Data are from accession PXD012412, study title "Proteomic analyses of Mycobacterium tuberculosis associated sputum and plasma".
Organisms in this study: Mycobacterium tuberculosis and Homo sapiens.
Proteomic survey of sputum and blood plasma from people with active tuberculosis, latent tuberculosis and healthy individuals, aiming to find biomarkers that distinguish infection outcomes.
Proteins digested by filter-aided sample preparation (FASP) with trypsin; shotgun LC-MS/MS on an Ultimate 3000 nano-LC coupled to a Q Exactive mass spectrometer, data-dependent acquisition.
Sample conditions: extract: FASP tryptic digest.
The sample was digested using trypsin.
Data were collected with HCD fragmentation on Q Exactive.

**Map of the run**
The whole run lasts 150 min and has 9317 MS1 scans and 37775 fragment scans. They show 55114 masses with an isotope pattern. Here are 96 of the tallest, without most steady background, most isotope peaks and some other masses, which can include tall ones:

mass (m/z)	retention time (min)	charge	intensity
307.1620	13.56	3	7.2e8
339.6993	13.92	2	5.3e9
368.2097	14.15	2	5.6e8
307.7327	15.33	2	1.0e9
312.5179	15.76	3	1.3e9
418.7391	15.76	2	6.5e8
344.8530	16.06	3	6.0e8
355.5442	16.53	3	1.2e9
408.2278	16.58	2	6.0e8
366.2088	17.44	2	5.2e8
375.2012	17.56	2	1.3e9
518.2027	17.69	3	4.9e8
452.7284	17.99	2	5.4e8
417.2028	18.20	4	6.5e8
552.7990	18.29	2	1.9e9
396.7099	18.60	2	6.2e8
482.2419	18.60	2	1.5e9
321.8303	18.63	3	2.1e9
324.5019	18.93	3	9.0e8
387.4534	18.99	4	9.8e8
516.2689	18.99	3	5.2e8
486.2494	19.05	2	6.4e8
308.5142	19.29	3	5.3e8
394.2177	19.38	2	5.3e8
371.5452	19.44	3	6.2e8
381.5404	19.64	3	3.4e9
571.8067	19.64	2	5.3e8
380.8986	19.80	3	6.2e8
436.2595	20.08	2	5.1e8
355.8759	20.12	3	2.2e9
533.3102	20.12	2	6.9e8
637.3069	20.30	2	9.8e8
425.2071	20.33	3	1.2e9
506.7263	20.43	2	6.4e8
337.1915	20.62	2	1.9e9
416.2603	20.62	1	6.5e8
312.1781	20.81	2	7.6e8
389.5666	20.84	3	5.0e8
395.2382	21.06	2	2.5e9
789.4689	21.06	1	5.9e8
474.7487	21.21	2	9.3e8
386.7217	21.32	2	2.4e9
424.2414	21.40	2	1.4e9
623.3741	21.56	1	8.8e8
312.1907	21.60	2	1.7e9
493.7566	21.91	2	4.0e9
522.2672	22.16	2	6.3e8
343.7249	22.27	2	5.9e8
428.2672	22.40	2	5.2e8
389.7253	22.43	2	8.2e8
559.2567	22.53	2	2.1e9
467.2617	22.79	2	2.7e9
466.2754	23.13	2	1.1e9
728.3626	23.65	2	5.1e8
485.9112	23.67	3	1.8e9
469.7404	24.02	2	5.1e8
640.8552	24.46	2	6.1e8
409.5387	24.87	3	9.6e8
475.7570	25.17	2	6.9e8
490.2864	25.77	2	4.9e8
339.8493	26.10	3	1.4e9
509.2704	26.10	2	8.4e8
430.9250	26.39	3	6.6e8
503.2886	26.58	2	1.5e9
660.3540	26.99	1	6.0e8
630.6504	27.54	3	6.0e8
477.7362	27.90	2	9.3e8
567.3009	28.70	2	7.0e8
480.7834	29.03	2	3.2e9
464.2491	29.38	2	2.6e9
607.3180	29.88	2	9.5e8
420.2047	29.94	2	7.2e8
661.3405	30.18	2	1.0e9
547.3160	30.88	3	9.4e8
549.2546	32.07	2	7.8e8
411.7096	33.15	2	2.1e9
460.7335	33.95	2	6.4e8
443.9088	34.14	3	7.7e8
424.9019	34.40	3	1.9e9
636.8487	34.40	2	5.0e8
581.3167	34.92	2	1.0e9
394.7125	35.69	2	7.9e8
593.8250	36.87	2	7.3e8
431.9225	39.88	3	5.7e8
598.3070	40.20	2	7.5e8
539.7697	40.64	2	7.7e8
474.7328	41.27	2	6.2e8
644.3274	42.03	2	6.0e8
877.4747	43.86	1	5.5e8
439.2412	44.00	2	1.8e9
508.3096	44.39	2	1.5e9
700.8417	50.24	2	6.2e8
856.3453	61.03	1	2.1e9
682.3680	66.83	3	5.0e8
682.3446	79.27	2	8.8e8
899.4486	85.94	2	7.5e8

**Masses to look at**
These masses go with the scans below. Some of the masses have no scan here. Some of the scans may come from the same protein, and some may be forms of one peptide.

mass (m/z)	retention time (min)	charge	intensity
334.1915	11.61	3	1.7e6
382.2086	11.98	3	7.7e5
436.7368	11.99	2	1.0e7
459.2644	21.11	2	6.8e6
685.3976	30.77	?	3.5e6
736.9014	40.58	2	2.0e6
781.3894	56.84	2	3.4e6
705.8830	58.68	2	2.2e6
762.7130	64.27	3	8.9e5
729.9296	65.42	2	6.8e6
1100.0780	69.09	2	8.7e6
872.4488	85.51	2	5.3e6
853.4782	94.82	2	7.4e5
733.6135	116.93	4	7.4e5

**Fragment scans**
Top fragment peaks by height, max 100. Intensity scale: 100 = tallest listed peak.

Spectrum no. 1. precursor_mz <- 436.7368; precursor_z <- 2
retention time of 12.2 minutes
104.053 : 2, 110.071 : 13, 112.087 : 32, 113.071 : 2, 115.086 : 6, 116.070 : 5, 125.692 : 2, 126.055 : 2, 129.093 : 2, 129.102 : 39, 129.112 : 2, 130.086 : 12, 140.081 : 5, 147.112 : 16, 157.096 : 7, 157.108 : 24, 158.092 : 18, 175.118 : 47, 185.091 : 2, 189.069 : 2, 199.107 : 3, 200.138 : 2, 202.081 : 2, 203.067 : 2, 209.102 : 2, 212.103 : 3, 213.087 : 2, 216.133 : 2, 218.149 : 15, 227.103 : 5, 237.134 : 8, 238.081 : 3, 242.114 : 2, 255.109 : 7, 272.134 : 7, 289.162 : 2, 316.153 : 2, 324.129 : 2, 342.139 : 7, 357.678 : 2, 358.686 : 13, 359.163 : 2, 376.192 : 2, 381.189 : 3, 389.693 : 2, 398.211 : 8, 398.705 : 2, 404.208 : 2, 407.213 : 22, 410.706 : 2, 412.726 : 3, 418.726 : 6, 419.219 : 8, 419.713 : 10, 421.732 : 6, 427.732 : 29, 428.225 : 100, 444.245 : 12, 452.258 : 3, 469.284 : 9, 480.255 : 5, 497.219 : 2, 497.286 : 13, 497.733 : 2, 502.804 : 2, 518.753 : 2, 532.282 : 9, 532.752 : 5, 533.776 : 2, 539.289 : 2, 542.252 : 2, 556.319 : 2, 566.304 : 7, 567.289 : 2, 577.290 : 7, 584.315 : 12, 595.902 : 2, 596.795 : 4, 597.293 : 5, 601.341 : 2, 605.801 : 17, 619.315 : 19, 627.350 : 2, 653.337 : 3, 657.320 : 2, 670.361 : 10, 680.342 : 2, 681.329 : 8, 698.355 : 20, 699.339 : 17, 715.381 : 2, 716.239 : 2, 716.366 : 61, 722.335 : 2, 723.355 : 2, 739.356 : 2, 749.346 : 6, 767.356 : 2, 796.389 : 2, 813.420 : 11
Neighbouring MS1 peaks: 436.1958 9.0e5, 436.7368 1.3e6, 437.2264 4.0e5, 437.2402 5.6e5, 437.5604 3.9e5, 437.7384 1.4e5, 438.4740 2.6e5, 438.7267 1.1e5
Best hit: RPSGVSNR
Estimated probability: 0.99
Explained peaks: y1 175.118, y2 289.162, y3 376.192, y5 532.282, y6 619.315, y7 716.366, y7 2+ 358.686, b4 398.211, b5 497.286, b6 584.315, b7 698.355, y1-H2O 157.108, y1-NH3 158.092, y2-NH3 272.134, y3-NH3 359.163, y7-NH3 699.339, b2-NH3 237.134, b4-NH3 381.189, b5-NH3 480.255, b6-H2O 566.304, b6-NH3 567.289, b7-H2O 680.342, b7-NH3 681.329, a1 129.112, a5 469.284, a6 556.319, a7 670.361, precursor-H2O 2+ 427.732, precursor-NH3 2+ 428.225, int. GV-CO 129.102, int. GV 157.096, int. PS 185.091, int. SN 202.081, int. PSG 242.114, int. PSGVSN 542.252, imm(R-NH3) 112.087

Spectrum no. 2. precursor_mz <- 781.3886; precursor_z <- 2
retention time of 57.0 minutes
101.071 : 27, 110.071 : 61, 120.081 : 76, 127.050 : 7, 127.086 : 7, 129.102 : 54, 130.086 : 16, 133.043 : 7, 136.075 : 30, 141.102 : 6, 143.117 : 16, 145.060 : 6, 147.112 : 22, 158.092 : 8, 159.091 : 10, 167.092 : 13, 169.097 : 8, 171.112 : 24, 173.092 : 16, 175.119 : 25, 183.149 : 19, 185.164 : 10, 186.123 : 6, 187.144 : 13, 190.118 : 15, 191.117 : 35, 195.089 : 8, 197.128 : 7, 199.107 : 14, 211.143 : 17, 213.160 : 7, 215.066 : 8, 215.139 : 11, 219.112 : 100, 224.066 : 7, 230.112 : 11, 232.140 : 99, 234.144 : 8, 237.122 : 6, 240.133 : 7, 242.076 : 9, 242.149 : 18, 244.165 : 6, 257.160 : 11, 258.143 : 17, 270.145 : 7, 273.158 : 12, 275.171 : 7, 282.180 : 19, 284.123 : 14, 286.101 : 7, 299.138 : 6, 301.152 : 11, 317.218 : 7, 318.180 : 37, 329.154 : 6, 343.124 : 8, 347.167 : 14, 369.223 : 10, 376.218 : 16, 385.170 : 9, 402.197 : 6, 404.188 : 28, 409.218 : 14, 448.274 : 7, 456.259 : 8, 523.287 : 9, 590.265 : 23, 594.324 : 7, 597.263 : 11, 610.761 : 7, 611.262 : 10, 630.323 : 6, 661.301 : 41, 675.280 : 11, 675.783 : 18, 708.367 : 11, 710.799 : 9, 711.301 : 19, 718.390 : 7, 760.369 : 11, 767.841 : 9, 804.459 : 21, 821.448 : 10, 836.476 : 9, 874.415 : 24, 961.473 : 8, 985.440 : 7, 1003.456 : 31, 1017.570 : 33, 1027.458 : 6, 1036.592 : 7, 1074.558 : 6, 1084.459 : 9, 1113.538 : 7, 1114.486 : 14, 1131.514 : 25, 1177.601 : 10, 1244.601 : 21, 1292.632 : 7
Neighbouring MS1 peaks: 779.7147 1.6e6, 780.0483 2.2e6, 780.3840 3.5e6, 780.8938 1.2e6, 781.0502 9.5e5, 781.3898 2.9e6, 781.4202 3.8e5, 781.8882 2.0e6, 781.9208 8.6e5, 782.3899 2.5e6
Best hit: TPADC(cam)PVIAIDSFR
Estimated probability: 0.99
Explained peaks: y1 175.119, y3 409.218, y6 708.367, y7 821.448, y9 1017.570, y10 1177.601, y11 1292.632, b2 199.107, b3 270.145, b4 385.170, y1-NH3 158.092, a2 171.112, a3 242.149, imm(F) 120.081, imm(C(cam)) 133.043

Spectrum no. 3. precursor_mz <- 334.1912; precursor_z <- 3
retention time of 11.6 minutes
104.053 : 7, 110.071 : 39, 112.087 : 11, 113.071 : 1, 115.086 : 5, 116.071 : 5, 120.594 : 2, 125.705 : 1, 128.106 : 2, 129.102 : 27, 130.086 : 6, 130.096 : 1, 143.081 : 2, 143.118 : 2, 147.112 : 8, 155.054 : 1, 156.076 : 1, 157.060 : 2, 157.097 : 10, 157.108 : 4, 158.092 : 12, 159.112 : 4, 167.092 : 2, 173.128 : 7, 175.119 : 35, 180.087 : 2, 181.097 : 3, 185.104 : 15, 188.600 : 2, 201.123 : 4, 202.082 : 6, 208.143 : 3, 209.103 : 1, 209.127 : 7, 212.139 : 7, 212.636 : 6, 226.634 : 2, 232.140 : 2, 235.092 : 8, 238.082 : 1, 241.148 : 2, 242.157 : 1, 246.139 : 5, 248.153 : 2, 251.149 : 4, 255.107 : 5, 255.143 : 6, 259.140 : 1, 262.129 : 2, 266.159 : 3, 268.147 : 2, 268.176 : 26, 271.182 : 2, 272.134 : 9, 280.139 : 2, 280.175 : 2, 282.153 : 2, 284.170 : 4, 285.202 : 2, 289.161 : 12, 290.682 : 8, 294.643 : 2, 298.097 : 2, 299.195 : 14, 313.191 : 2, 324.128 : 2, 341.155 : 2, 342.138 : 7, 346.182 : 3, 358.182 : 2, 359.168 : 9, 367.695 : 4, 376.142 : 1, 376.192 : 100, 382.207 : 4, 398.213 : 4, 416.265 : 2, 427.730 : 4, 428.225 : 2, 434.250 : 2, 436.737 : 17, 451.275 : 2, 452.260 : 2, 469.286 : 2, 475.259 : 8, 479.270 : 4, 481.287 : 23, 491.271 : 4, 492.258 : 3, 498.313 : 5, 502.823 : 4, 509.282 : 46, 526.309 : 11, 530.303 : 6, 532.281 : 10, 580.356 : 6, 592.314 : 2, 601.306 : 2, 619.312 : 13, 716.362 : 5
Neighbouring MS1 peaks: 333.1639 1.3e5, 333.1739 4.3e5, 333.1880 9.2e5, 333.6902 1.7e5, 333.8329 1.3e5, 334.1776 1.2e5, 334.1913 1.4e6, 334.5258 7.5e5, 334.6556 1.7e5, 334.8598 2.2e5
Relative to scan 1, this peptide measures about 128.09 Da heavier. Recurring here: scan 1's y1, y2, y3, y5, y6 and y7. Shifted by that mass: scan 1's b4 to 526.309 (b5 here).
Best hit: KRPSGVSNR
Estimated probability: 0.99
Explained peaks: y1 175.119, y2 289.161, y3 376.192, y3 2+ 188.600, y4 475.259, y5 532.281, y6 619.312, y7 716.362, y8 2+ 436.737, b2 285.202, b4 469.286, b5 526.309, b6 2+ 313.191, y1-H2O 157.108, y1-NH3 158.092, y2-NH3 272.134, y3-H2O 358.182, y3-NH3 359.168, y3-NH3 2+ 180.087, y6-H2O 601.306, y8-H2O 2+ 427.730, y8-NH3 2+ 428.225, b2-NH3 268.176, b4-H2O 451.275, b4-NH3 452.260, b4-NH3 2+ 226.634, b5-NH3 509.282, b5-NH3 2+ 255.143, a5 498.313, int. GV-CO 129.102, int. GV 157.097, int. SN 202.082, int. RPSG 398.213, imm(R-NH3) 112.087

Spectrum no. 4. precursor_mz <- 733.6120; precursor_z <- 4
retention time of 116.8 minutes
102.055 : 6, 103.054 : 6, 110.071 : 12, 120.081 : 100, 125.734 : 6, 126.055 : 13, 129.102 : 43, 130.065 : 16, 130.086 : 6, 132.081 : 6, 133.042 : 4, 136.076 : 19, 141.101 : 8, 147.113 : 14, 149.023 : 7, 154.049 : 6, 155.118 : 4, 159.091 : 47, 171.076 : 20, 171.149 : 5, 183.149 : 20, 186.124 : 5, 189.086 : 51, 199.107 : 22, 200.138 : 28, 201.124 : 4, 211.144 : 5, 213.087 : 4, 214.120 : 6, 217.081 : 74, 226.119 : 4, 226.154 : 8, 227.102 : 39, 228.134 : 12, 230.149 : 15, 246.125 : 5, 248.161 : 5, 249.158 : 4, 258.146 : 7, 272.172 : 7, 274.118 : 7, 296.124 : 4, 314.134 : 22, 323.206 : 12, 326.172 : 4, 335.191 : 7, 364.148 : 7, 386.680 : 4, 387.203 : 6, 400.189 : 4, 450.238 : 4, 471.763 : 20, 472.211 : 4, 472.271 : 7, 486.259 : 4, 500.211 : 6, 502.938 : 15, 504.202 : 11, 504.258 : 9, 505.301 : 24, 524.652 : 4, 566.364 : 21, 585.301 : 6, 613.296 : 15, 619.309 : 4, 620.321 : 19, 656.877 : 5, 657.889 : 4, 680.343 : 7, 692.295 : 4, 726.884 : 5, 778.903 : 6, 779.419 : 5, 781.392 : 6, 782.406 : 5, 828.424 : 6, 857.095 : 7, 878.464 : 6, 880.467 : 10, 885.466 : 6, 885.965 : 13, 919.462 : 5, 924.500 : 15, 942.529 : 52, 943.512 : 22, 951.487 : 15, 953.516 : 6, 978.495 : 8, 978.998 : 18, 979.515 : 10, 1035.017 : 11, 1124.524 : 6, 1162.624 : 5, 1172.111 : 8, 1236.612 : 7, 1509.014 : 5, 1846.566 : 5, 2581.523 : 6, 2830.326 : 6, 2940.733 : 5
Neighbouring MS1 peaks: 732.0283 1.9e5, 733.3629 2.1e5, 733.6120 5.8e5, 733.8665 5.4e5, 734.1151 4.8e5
Best hit: SEFPESWLWNVEDLKEPPKN(deam)GISTK
Estimated probability: 0.98
Explained peaks: y1 147.113, y2 248.161, y3 335.191, y5 505.301, y6 620.321, y9 942.529, y9 2+ 471.763, y12 2+ 656.877, y14 2+ 778.903, y16 2+ 885.466, y17 2+ 978.495, y20 3+ 781.392, b2 217.081, b3 364.148, y1-H2O 129.102, y1-NH3 130.086, y2-H2O 230.149, y9-H2O 924.500, a2 189.086, int. GIS 258.146, int. PES-H2O 296.124, int. PES 314.134, int. PPK 323.206, int. SWL 387.203, int. PESW 500.211, int. PESWL 613.296, imm(E) 102.055, imm(F) 120.081, imm(W) 159.091, y17 2+ isotope 978.998

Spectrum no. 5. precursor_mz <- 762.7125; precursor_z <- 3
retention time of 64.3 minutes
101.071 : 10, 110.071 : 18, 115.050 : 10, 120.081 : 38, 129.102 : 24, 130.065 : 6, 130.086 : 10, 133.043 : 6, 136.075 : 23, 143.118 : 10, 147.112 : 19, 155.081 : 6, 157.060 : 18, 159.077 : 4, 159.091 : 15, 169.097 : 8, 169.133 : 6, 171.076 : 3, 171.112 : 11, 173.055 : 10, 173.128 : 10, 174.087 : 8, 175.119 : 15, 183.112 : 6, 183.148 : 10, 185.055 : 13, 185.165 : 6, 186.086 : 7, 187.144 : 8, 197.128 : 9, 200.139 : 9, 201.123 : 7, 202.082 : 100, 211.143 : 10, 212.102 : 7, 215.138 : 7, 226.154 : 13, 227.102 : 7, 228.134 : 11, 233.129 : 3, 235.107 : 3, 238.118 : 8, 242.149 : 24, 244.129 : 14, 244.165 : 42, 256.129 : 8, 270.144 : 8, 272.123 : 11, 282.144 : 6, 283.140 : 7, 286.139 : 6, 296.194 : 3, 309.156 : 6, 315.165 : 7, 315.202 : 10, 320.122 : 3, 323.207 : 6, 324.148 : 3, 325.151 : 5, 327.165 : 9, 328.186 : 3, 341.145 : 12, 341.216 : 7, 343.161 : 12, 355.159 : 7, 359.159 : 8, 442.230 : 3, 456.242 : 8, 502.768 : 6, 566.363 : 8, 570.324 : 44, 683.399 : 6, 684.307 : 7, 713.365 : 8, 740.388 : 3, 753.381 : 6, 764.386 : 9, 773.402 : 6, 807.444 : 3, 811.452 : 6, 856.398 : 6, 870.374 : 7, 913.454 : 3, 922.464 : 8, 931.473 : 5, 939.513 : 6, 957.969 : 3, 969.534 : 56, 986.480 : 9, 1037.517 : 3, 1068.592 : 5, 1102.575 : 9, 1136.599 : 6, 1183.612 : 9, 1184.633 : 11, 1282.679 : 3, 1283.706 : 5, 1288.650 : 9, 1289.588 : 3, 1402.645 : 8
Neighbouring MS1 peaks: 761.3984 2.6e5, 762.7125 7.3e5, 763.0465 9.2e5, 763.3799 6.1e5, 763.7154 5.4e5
Best hit: SNIGSNYVYWYQQLPGTAPK
Estimated probability: 0.99
Explained peaks: y1 147.112, y2 244.165, y3 315.202, y6 570.324, y7 683.399, y9 939.513, y10 1102.575, y11 1288.650, y16 2+ 957.969, y17 2+ 986.480, b2 202.082, b3 315.165, y1-H2O 129.102, y1-NH3 130.086, y2-H2O 226.154, y5-NH3 456.242, y5-H2O 2+ 228.134, b2-NH3 185.055, b4-NH3 355.159, a2 174.087, int. PGT-H2O 238.118, int. PGT 256.129, int. TAP 270.144, int. PGTA 327.165, imm(Q) 101.071, imm(Y) 136.075, imm(W) 159.091

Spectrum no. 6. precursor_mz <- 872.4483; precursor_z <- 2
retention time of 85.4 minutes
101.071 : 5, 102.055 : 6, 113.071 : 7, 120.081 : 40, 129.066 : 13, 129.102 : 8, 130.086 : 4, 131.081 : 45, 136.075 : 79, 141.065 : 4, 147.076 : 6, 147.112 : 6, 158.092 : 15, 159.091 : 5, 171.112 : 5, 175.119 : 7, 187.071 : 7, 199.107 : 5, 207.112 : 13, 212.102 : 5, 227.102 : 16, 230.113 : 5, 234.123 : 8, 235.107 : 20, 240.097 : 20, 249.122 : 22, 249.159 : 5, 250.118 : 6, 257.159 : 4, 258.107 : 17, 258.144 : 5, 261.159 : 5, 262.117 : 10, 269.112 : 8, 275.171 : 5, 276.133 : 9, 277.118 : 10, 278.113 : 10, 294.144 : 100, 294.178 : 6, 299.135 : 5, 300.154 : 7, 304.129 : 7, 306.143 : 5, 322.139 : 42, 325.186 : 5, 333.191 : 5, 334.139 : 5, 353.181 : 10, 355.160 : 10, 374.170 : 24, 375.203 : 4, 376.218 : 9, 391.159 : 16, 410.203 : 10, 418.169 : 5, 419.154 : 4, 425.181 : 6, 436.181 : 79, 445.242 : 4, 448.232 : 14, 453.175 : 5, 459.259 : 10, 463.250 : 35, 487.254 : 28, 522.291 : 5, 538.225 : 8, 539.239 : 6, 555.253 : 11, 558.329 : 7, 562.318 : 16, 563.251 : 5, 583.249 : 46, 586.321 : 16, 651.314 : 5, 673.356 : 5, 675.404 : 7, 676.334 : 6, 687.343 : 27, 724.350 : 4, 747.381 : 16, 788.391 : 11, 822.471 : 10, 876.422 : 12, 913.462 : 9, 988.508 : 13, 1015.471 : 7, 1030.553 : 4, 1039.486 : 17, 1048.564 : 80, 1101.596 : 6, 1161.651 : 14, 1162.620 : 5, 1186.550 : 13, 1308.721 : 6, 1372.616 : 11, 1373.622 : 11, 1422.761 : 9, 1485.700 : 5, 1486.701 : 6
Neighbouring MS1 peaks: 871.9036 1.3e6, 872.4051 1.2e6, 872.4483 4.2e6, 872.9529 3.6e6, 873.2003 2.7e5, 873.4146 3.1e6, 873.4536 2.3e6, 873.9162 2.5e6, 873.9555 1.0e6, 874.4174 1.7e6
Best hit: (cam)-TYNFLPEFLVSTQK
Estimated probability: 0.70
Explained peaks: y1 147.112, y2 275.171, y3 376.218, y4 463.250, y5 562.318, y6 675.404, y7 822.471, y9 1048.564, y10 1161.651, y11 1308.721, y12 1422.761, b2 322.139, b3 436.181, b4 583.249, y1-H2O 129.102, y1-NH3 130.086, y2-H2O 257.159, y2-NH3 258.144, y4-H2O 445.242, y9-H2O 1030.553, b2-H2O 304.129, b3-H2O 418.169, b3-NH3 419.154, a1 131.081, a2 294.144, a4 555.253, int. PE-CO 199.107, int. TQ-H2O 212.102, int. PE 227.102, int. TQ 230.113, int. NF-CO 234.123, int. EF-CO 249.122, int. YN-CO 250.118, int. FL 261.159, int. NF 262.117, int. EF 277.118, int. YN 278.113, int. PEF 374.170, int. NFL 375.203, int. YNF 425.181, int. FLPE 487.254, int. PEFLV 586.321, int. PEFLVS 673.356, imm(Q) 101.071, imm(E) 102.055, imm(F) 120.081, imm(Y) 136.075

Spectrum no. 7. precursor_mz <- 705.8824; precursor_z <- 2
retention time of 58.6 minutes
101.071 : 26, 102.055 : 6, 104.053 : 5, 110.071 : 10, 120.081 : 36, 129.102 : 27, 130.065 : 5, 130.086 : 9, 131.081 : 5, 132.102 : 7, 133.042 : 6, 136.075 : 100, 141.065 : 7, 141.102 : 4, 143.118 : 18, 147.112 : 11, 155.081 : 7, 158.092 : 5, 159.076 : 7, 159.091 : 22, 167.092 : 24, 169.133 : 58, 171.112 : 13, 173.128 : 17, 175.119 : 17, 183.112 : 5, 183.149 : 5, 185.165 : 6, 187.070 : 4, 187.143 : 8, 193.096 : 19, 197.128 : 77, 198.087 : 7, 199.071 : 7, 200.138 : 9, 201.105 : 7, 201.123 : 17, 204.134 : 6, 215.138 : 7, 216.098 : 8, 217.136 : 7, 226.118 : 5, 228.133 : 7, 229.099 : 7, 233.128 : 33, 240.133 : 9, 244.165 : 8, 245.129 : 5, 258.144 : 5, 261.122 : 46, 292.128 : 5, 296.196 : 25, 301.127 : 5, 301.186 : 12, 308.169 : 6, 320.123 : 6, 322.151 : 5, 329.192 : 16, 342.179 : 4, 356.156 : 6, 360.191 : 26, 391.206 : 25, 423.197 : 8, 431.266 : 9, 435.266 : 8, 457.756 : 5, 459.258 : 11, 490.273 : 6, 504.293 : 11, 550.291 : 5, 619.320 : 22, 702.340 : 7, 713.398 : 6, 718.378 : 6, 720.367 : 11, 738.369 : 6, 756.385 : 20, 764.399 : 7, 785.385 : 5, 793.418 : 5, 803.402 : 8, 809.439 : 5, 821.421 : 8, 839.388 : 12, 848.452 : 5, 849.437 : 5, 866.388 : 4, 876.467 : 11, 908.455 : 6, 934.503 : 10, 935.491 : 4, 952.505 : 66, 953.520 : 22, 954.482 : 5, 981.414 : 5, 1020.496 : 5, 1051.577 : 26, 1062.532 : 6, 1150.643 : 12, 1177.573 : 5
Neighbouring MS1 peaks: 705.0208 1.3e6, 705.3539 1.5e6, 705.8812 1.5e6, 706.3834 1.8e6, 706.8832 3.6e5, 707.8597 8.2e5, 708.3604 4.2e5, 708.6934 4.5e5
Best hit: YPVVPVH(cam)LDTTI
Estimated probability: 0.50
Competing matches: YPVVPVHLD(cam)TTI (prob. 0.20)
These differ only in where the modification sits.
Explained peaks (top candidate): y1 132.102, y6 756.385, y8 952.505, y9 1051.577, y10 1150.643, b2 261.122, b3 360.191, b4 459.258, y2-H2O 215.138, y6-H2O 738.369, y8-H2O 934.503, b3-H2O 342.179, a2 233.128, a4 431.266, int. PVV 296.196, int. PVH(cam) 391.206, int. H(cam)LD 423.197, int. VPVH(cam) 490.273, int. PVH(cam)L 504.293, int. PVH(cam)LD 619.320, int. PVH(cam)LDT 720.367, imm(H) 110.071, imm(Y) 136.075

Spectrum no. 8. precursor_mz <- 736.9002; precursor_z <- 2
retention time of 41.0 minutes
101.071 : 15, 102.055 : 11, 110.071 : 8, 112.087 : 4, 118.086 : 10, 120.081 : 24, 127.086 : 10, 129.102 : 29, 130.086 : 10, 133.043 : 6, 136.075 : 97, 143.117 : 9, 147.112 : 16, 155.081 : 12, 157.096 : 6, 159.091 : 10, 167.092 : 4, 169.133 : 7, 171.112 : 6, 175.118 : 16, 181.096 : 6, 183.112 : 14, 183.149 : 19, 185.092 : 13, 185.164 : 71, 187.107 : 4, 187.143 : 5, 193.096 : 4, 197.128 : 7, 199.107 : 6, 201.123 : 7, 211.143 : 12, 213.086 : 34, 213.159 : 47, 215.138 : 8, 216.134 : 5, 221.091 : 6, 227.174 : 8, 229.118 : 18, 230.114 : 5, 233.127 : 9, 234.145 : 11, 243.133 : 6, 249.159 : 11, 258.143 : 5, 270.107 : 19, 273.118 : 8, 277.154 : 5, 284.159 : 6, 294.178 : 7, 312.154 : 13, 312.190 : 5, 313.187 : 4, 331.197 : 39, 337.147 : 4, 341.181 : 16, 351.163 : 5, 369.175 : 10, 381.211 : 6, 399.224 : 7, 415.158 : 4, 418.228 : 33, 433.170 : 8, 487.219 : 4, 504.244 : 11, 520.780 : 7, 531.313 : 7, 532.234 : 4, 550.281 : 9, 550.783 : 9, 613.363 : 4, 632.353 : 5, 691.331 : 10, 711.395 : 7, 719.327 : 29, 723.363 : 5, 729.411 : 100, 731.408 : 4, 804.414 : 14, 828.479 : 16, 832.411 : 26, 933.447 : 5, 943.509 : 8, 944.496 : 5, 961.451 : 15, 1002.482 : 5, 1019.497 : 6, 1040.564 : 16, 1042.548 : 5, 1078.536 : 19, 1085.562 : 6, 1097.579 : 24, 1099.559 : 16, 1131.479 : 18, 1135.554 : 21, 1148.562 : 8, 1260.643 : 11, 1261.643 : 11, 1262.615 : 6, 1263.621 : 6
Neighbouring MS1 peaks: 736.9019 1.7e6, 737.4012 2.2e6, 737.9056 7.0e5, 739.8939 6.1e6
Best hit: VLYGPDVPTISPSK
Estimated probability: 0.99
Explained peaks: y1 147.112, y2 234.145, y3 331.197, y4 418.228, y5 531.313, y6 632.353, y7 729.411, y8 828.479, y9 943.509, y10 1040.564, y10 2+ 520.780, y11 1097.579, y12 1260.643, b2 213.159, y1-H2O 129.102, y1-NH3 130.086, y2-H2O 216.134, y3-H2O 313.187, y7-H2O 711.395, a2 185.164, int. GPD 270.107, int. PTI-H2O 294.178, int. PDV 312.154, int. PTI 312.190, int. GPDV 369.175, int. PTIS 399.224, int. YGPD 433.170, imm(Y) 136.075, y12 isotope 1261.643

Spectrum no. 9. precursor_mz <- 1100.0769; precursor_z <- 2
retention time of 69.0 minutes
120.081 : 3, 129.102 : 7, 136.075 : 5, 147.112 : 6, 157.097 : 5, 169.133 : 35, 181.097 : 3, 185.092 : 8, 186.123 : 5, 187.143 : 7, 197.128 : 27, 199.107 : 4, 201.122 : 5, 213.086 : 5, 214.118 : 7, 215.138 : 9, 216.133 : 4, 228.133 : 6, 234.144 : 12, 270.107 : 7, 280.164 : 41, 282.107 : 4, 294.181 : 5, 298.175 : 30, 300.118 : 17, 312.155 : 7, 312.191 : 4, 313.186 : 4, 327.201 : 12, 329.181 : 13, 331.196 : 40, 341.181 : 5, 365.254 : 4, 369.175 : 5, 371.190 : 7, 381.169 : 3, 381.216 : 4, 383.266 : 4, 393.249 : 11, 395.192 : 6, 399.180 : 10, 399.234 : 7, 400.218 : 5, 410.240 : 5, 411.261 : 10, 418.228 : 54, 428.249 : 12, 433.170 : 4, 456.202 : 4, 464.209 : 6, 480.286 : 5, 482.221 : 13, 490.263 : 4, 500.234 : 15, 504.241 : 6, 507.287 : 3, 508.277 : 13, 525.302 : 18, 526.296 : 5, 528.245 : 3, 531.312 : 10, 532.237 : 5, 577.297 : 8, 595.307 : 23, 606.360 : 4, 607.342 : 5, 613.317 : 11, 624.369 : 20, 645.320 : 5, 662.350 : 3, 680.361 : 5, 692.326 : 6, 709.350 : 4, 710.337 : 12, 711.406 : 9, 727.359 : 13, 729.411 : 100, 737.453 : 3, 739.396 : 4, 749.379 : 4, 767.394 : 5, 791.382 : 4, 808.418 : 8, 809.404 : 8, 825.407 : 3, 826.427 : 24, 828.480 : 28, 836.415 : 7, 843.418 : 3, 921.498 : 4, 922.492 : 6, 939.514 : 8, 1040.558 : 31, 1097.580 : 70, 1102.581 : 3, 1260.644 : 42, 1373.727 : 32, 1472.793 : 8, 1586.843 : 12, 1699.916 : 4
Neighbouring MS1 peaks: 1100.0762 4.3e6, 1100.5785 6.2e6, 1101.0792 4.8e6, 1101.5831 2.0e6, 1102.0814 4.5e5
Against scan 8, this peptide measures about 726.35 Da heavier. Shared peaks include that scan's y3, y4, y5, y7, y8, y10, y11 and y12. Shifted by that mass: that scan's b2 to 939.514 (b9 here).
Best hit: SDPVTLNVLYGPDVPTISPSK
Estimated probability: 0.99
Explained peaks: y1 147.112, y2 234.144, y3 331.196, y4 418.228, y5 531.312, y7 729.411, y8 828.480, y10 1040.558, y11 1097.580, y12 1260.644, y13 1373.727, y14 1472.793, y15 1586.843, y16 1699.916, b3 300.118, b5 500.234, b6 613.317, b7 727.359, b8 826.427, b9 939.514, b10 1102.581, y1-H2O 129.102, y2-H2O 216.133, y3-H2O 313.186, y4-H2O 400.218, y7-H2O 711.406, b3-H2O 282.107, b5-H2O 482.221, b6-H2O 595.307, b7-H2O 709.350, b7-NH3 710.337, b8-H2O 808.418, b8-NH3 809.404, b9-H2O 921.498, b9-NH3 922.492, int. SP-CO 157.097, int. PV-CO 169.133, int. PT-H2O 181.097, int. SP 185.092, int. NV-CO 186.123, int. TL-CO 187.143, int. PV 197.128, int. PT 199.107, int. VT 201.122, int. DP 213.086, int. NV 214.118, int. TL 215.138, int. LN 228.133, int. GPD 270.107, int. PVT-H2O 280.164, int. PTI-H2O 294.181, int. PVT 298.175, int. DPV 312.155, int. PTI 312.191, int. LNV 327.201, int. TLN 329.181, int. GPDV 369.175, int. PVTL 411.261, int. VTLN 428.249, int. YGPD 433.170, int. NVLY 490.263, int. PVTLN 525.302, int. PVTLNV 624.369, imm(Y) 136.075

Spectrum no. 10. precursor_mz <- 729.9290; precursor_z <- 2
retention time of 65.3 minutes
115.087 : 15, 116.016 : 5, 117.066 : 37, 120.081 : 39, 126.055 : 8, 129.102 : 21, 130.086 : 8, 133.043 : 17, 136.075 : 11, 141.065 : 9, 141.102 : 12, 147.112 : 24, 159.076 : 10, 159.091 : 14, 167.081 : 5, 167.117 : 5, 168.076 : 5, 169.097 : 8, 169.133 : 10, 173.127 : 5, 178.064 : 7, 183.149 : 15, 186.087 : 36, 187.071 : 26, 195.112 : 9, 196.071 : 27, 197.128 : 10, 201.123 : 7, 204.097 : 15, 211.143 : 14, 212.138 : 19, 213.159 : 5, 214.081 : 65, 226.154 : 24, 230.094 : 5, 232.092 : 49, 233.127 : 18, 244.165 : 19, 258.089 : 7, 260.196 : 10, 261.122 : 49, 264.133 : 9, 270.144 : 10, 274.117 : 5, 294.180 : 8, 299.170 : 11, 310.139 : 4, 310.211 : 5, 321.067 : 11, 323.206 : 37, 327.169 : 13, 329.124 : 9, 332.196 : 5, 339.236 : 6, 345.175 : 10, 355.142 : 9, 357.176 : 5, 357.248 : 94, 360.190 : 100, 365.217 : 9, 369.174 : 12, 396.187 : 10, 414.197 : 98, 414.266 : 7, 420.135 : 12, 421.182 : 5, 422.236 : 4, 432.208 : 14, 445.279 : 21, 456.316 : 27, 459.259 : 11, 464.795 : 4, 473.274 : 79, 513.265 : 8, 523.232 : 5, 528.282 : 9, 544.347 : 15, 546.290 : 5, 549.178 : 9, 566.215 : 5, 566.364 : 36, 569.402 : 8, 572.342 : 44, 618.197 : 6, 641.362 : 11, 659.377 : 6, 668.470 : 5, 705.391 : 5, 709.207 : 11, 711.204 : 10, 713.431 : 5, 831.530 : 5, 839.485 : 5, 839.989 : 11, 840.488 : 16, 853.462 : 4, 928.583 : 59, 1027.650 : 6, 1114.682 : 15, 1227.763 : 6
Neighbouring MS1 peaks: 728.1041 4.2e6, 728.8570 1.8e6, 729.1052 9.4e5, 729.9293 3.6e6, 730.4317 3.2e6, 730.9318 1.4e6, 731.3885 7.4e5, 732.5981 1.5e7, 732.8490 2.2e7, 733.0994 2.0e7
Best hit: (cam)-SSLSVPYVIVPLK
Estimated probability: 0.70
Explained peaks: y1 147.112, y2 260.196, y3 357.248, y4 456.316, y5 569.402, y6 668.470, y7 831.530, y8 928.583, y8 2+ 464.795, y9 1027.650, y10 1114.682, y11 1227.763, b2 232.092, b3 345.175, b4 432.208, y1-H2O 129.102, y1-NH3 130.086, y3-H2O 339.236, b2-H2O 214.081, b4-H2O 414.197, b5-H2O 513.265, a1 117.066, a2 204.097, int. IVP 310.211, int. VPY 360.190, int. VPYV 459.259, int. PYVI 473.274, int. PYVIV 572.342, imm(Y) 136.075

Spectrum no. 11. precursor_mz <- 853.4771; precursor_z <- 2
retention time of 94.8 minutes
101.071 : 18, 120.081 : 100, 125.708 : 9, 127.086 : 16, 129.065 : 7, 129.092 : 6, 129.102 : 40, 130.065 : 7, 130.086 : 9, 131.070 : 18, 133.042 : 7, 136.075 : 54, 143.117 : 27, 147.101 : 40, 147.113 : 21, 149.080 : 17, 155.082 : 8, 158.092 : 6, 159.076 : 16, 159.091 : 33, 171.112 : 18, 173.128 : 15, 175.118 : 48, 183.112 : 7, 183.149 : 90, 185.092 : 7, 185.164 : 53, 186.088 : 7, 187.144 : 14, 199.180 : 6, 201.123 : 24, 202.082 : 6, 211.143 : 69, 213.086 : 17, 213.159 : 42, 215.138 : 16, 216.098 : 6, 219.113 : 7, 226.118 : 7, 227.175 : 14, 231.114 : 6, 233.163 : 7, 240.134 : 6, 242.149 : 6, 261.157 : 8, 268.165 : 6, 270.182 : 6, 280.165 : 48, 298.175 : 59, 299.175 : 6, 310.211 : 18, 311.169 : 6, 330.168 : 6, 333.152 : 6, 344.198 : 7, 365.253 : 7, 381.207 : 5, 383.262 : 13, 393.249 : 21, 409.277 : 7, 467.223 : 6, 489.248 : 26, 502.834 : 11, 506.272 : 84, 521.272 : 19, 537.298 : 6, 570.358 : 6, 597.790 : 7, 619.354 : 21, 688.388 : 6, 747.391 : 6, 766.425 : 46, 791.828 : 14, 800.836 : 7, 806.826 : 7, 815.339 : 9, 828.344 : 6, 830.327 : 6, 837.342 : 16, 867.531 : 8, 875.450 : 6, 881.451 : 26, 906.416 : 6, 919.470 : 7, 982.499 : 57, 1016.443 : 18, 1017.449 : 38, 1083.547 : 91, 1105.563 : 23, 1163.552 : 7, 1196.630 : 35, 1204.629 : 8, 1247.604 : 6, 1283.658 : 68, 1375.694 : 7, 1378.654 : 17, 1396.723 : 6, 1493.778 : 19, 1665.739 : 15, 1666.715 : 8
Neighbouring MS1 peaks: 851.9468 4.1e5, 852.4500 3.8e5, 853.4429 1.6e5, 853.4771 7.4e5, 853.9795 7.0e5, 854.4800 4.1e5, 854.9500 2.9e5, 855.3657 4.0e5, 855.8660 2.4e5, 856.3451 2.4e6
Best hit: VLPLSITTDFIPSFR
Estimated probability: 0.99
Explained peaks: y1 175.118, y4 506.272, y5 619.354, y6 766.425, y7 881.451, y8 982.499, y9 1083.547, y10 1196.630, y11 1283.658, y12 1396.723, y13 1493.778, y13 2+ 747.391, b2 213.159, b3 310.211, y1-NH3 158.092, y4-NH3 489.248, a2 185.164, int. PLS-H2O 280.165, int. PLS 298.175, imm(F) 120.081

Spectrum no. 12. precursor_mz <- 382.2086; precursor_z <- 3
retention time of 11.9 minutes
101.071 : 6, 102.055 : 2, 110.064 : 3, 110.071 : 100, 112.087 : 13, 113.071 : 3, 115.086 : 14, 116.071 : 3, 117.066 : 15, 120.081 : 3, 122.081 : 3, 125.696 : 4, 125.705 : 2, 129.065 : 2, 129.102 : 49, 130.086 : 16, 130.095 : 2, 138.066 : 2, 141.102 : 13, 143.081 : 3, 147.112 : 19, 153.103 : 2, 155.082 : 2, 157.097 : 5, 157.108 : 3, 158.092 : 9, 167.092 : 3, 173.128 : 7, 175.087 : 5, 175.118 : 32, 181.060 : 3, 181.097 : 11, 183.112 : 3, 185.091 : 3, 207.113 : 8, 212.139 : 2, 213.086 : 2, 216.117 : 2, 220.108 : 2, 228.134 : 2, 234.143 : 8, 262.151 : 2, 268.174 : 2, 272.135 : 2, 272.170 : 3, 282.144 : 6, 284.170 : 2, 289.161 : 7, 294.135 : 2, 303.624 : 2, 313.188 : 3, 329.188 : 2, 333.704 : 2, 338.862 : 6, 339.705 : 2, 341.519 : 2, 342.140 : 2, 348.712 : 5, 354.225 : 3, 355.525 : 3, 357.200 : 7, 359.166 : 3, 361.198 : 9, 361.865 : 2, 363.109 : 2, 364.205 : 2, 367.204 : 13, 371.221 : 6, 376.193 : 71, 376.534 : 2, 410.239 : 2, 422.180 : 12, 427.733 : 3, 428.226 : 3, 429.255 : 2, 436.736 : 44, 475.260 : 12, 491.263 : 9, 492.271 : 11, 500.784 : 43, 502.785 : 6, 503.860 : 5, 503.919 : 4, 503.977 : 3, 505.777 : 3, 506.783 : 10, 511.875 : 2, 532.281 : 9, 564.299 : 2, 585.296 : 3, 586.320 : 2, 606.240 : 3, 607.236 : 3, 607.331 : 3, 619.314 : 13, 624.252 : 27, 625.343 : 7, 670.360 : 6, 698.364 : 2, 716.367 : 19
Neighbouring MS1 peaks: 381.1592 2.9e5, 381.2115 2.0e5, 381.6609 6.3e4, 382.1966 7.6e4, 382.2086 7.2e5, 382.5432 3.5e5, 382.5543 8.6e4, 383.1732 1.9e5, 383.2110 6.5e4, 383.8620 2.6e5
Relative to scan 3, this peptide measures about 144.05 Da heavier. Shared peaks include scan 3's y1, y2, y3, y4, y5, y6, y7 and y8 2+. Shifted by that mass: scan 3's b2 to 429.255 (b4 here), b5 to 670.360 (b7 here).
Best hit: GSKRPSGVSNR
Estimated probability: 0.99
Explained peaks: y1 175.118, y2 289.161, y3 376.193, y4 475.260, y5 532.281, y6 619.314, y7 716.367, y8 2+ 436.736, y9 2+ 500.784, b4 429.255, b7 670.360, y1-H2O 157.108, y1-NH3 158.092, y2-NH3 272.135, y3-NH3 359.166, y8-H2O 2+ 427.733, y8-NH3 2+ 428.226, y9-NH3 2+ 492.271, a2 117.066, precursor-NH3 3+ 376.534, imm(R-NH3) 112.087

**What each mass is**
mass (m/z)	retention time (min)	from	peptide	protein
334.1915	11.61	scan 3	KRPSGVSNR	IGLV2-23
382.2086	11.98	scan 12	GSKRPSGVSNR	IGLV2-23
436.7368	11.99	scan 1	RPSGVSNR	IGLV2-23 (or a close relative)
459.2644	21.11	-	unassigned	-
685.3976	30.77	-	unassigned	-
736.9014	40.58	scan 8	VLYGPDVPTISPSK	CEACAM6
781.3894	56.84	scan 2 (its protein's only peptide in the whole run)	TPADC(cam)PVIAIDSFR	ERP44 (rests on one peptide)
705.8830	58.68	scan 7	YPVVPVH(cam)LDTTI (uncertain)	RNASE3, if the peptide is right
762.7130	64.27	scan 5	SNIGSNYVYWYQQLPGTAPK	IGLV1-47
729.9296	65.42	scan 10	(cam)-SSLSVPYVIVPLK (uncertain)	C3, if the peptide is right
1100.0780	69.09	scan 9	SDPVTLNVLYGPDVPTISPSK	CEACAM6
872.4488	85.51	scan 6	(cam)-TYNFLPEFLVSTQK (uncertain)	SERPINB1, if the peptide is right
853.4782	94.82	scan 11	VLPLSITTDFIPSFR	C3
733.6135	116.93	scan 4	SEFPESWLWNVEDLKEPPKN(deam)GISTK	C3

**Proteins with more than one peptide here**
- Scans 1, 3 and 12: 3 peptides of Immunoglobulin lambda variable 2-23 (IGLV2-23, P01705). These scans cover residues 72-82 of its 113 residues. 1 of the peptides could also come from a close relative.
- Scans 4 and 11: 2 peptides of Complement C3 (C3, P01024). These scans cover residues 516-530 and 765-789 of its 1663 residues. Scan 10 may belong here too.
- Scans 8 and 9: 2 peptides of Cell adhesion molecule CEACAM6 (CEACAM6, P40199). These scans cover residues 226-246 of its 344 residues.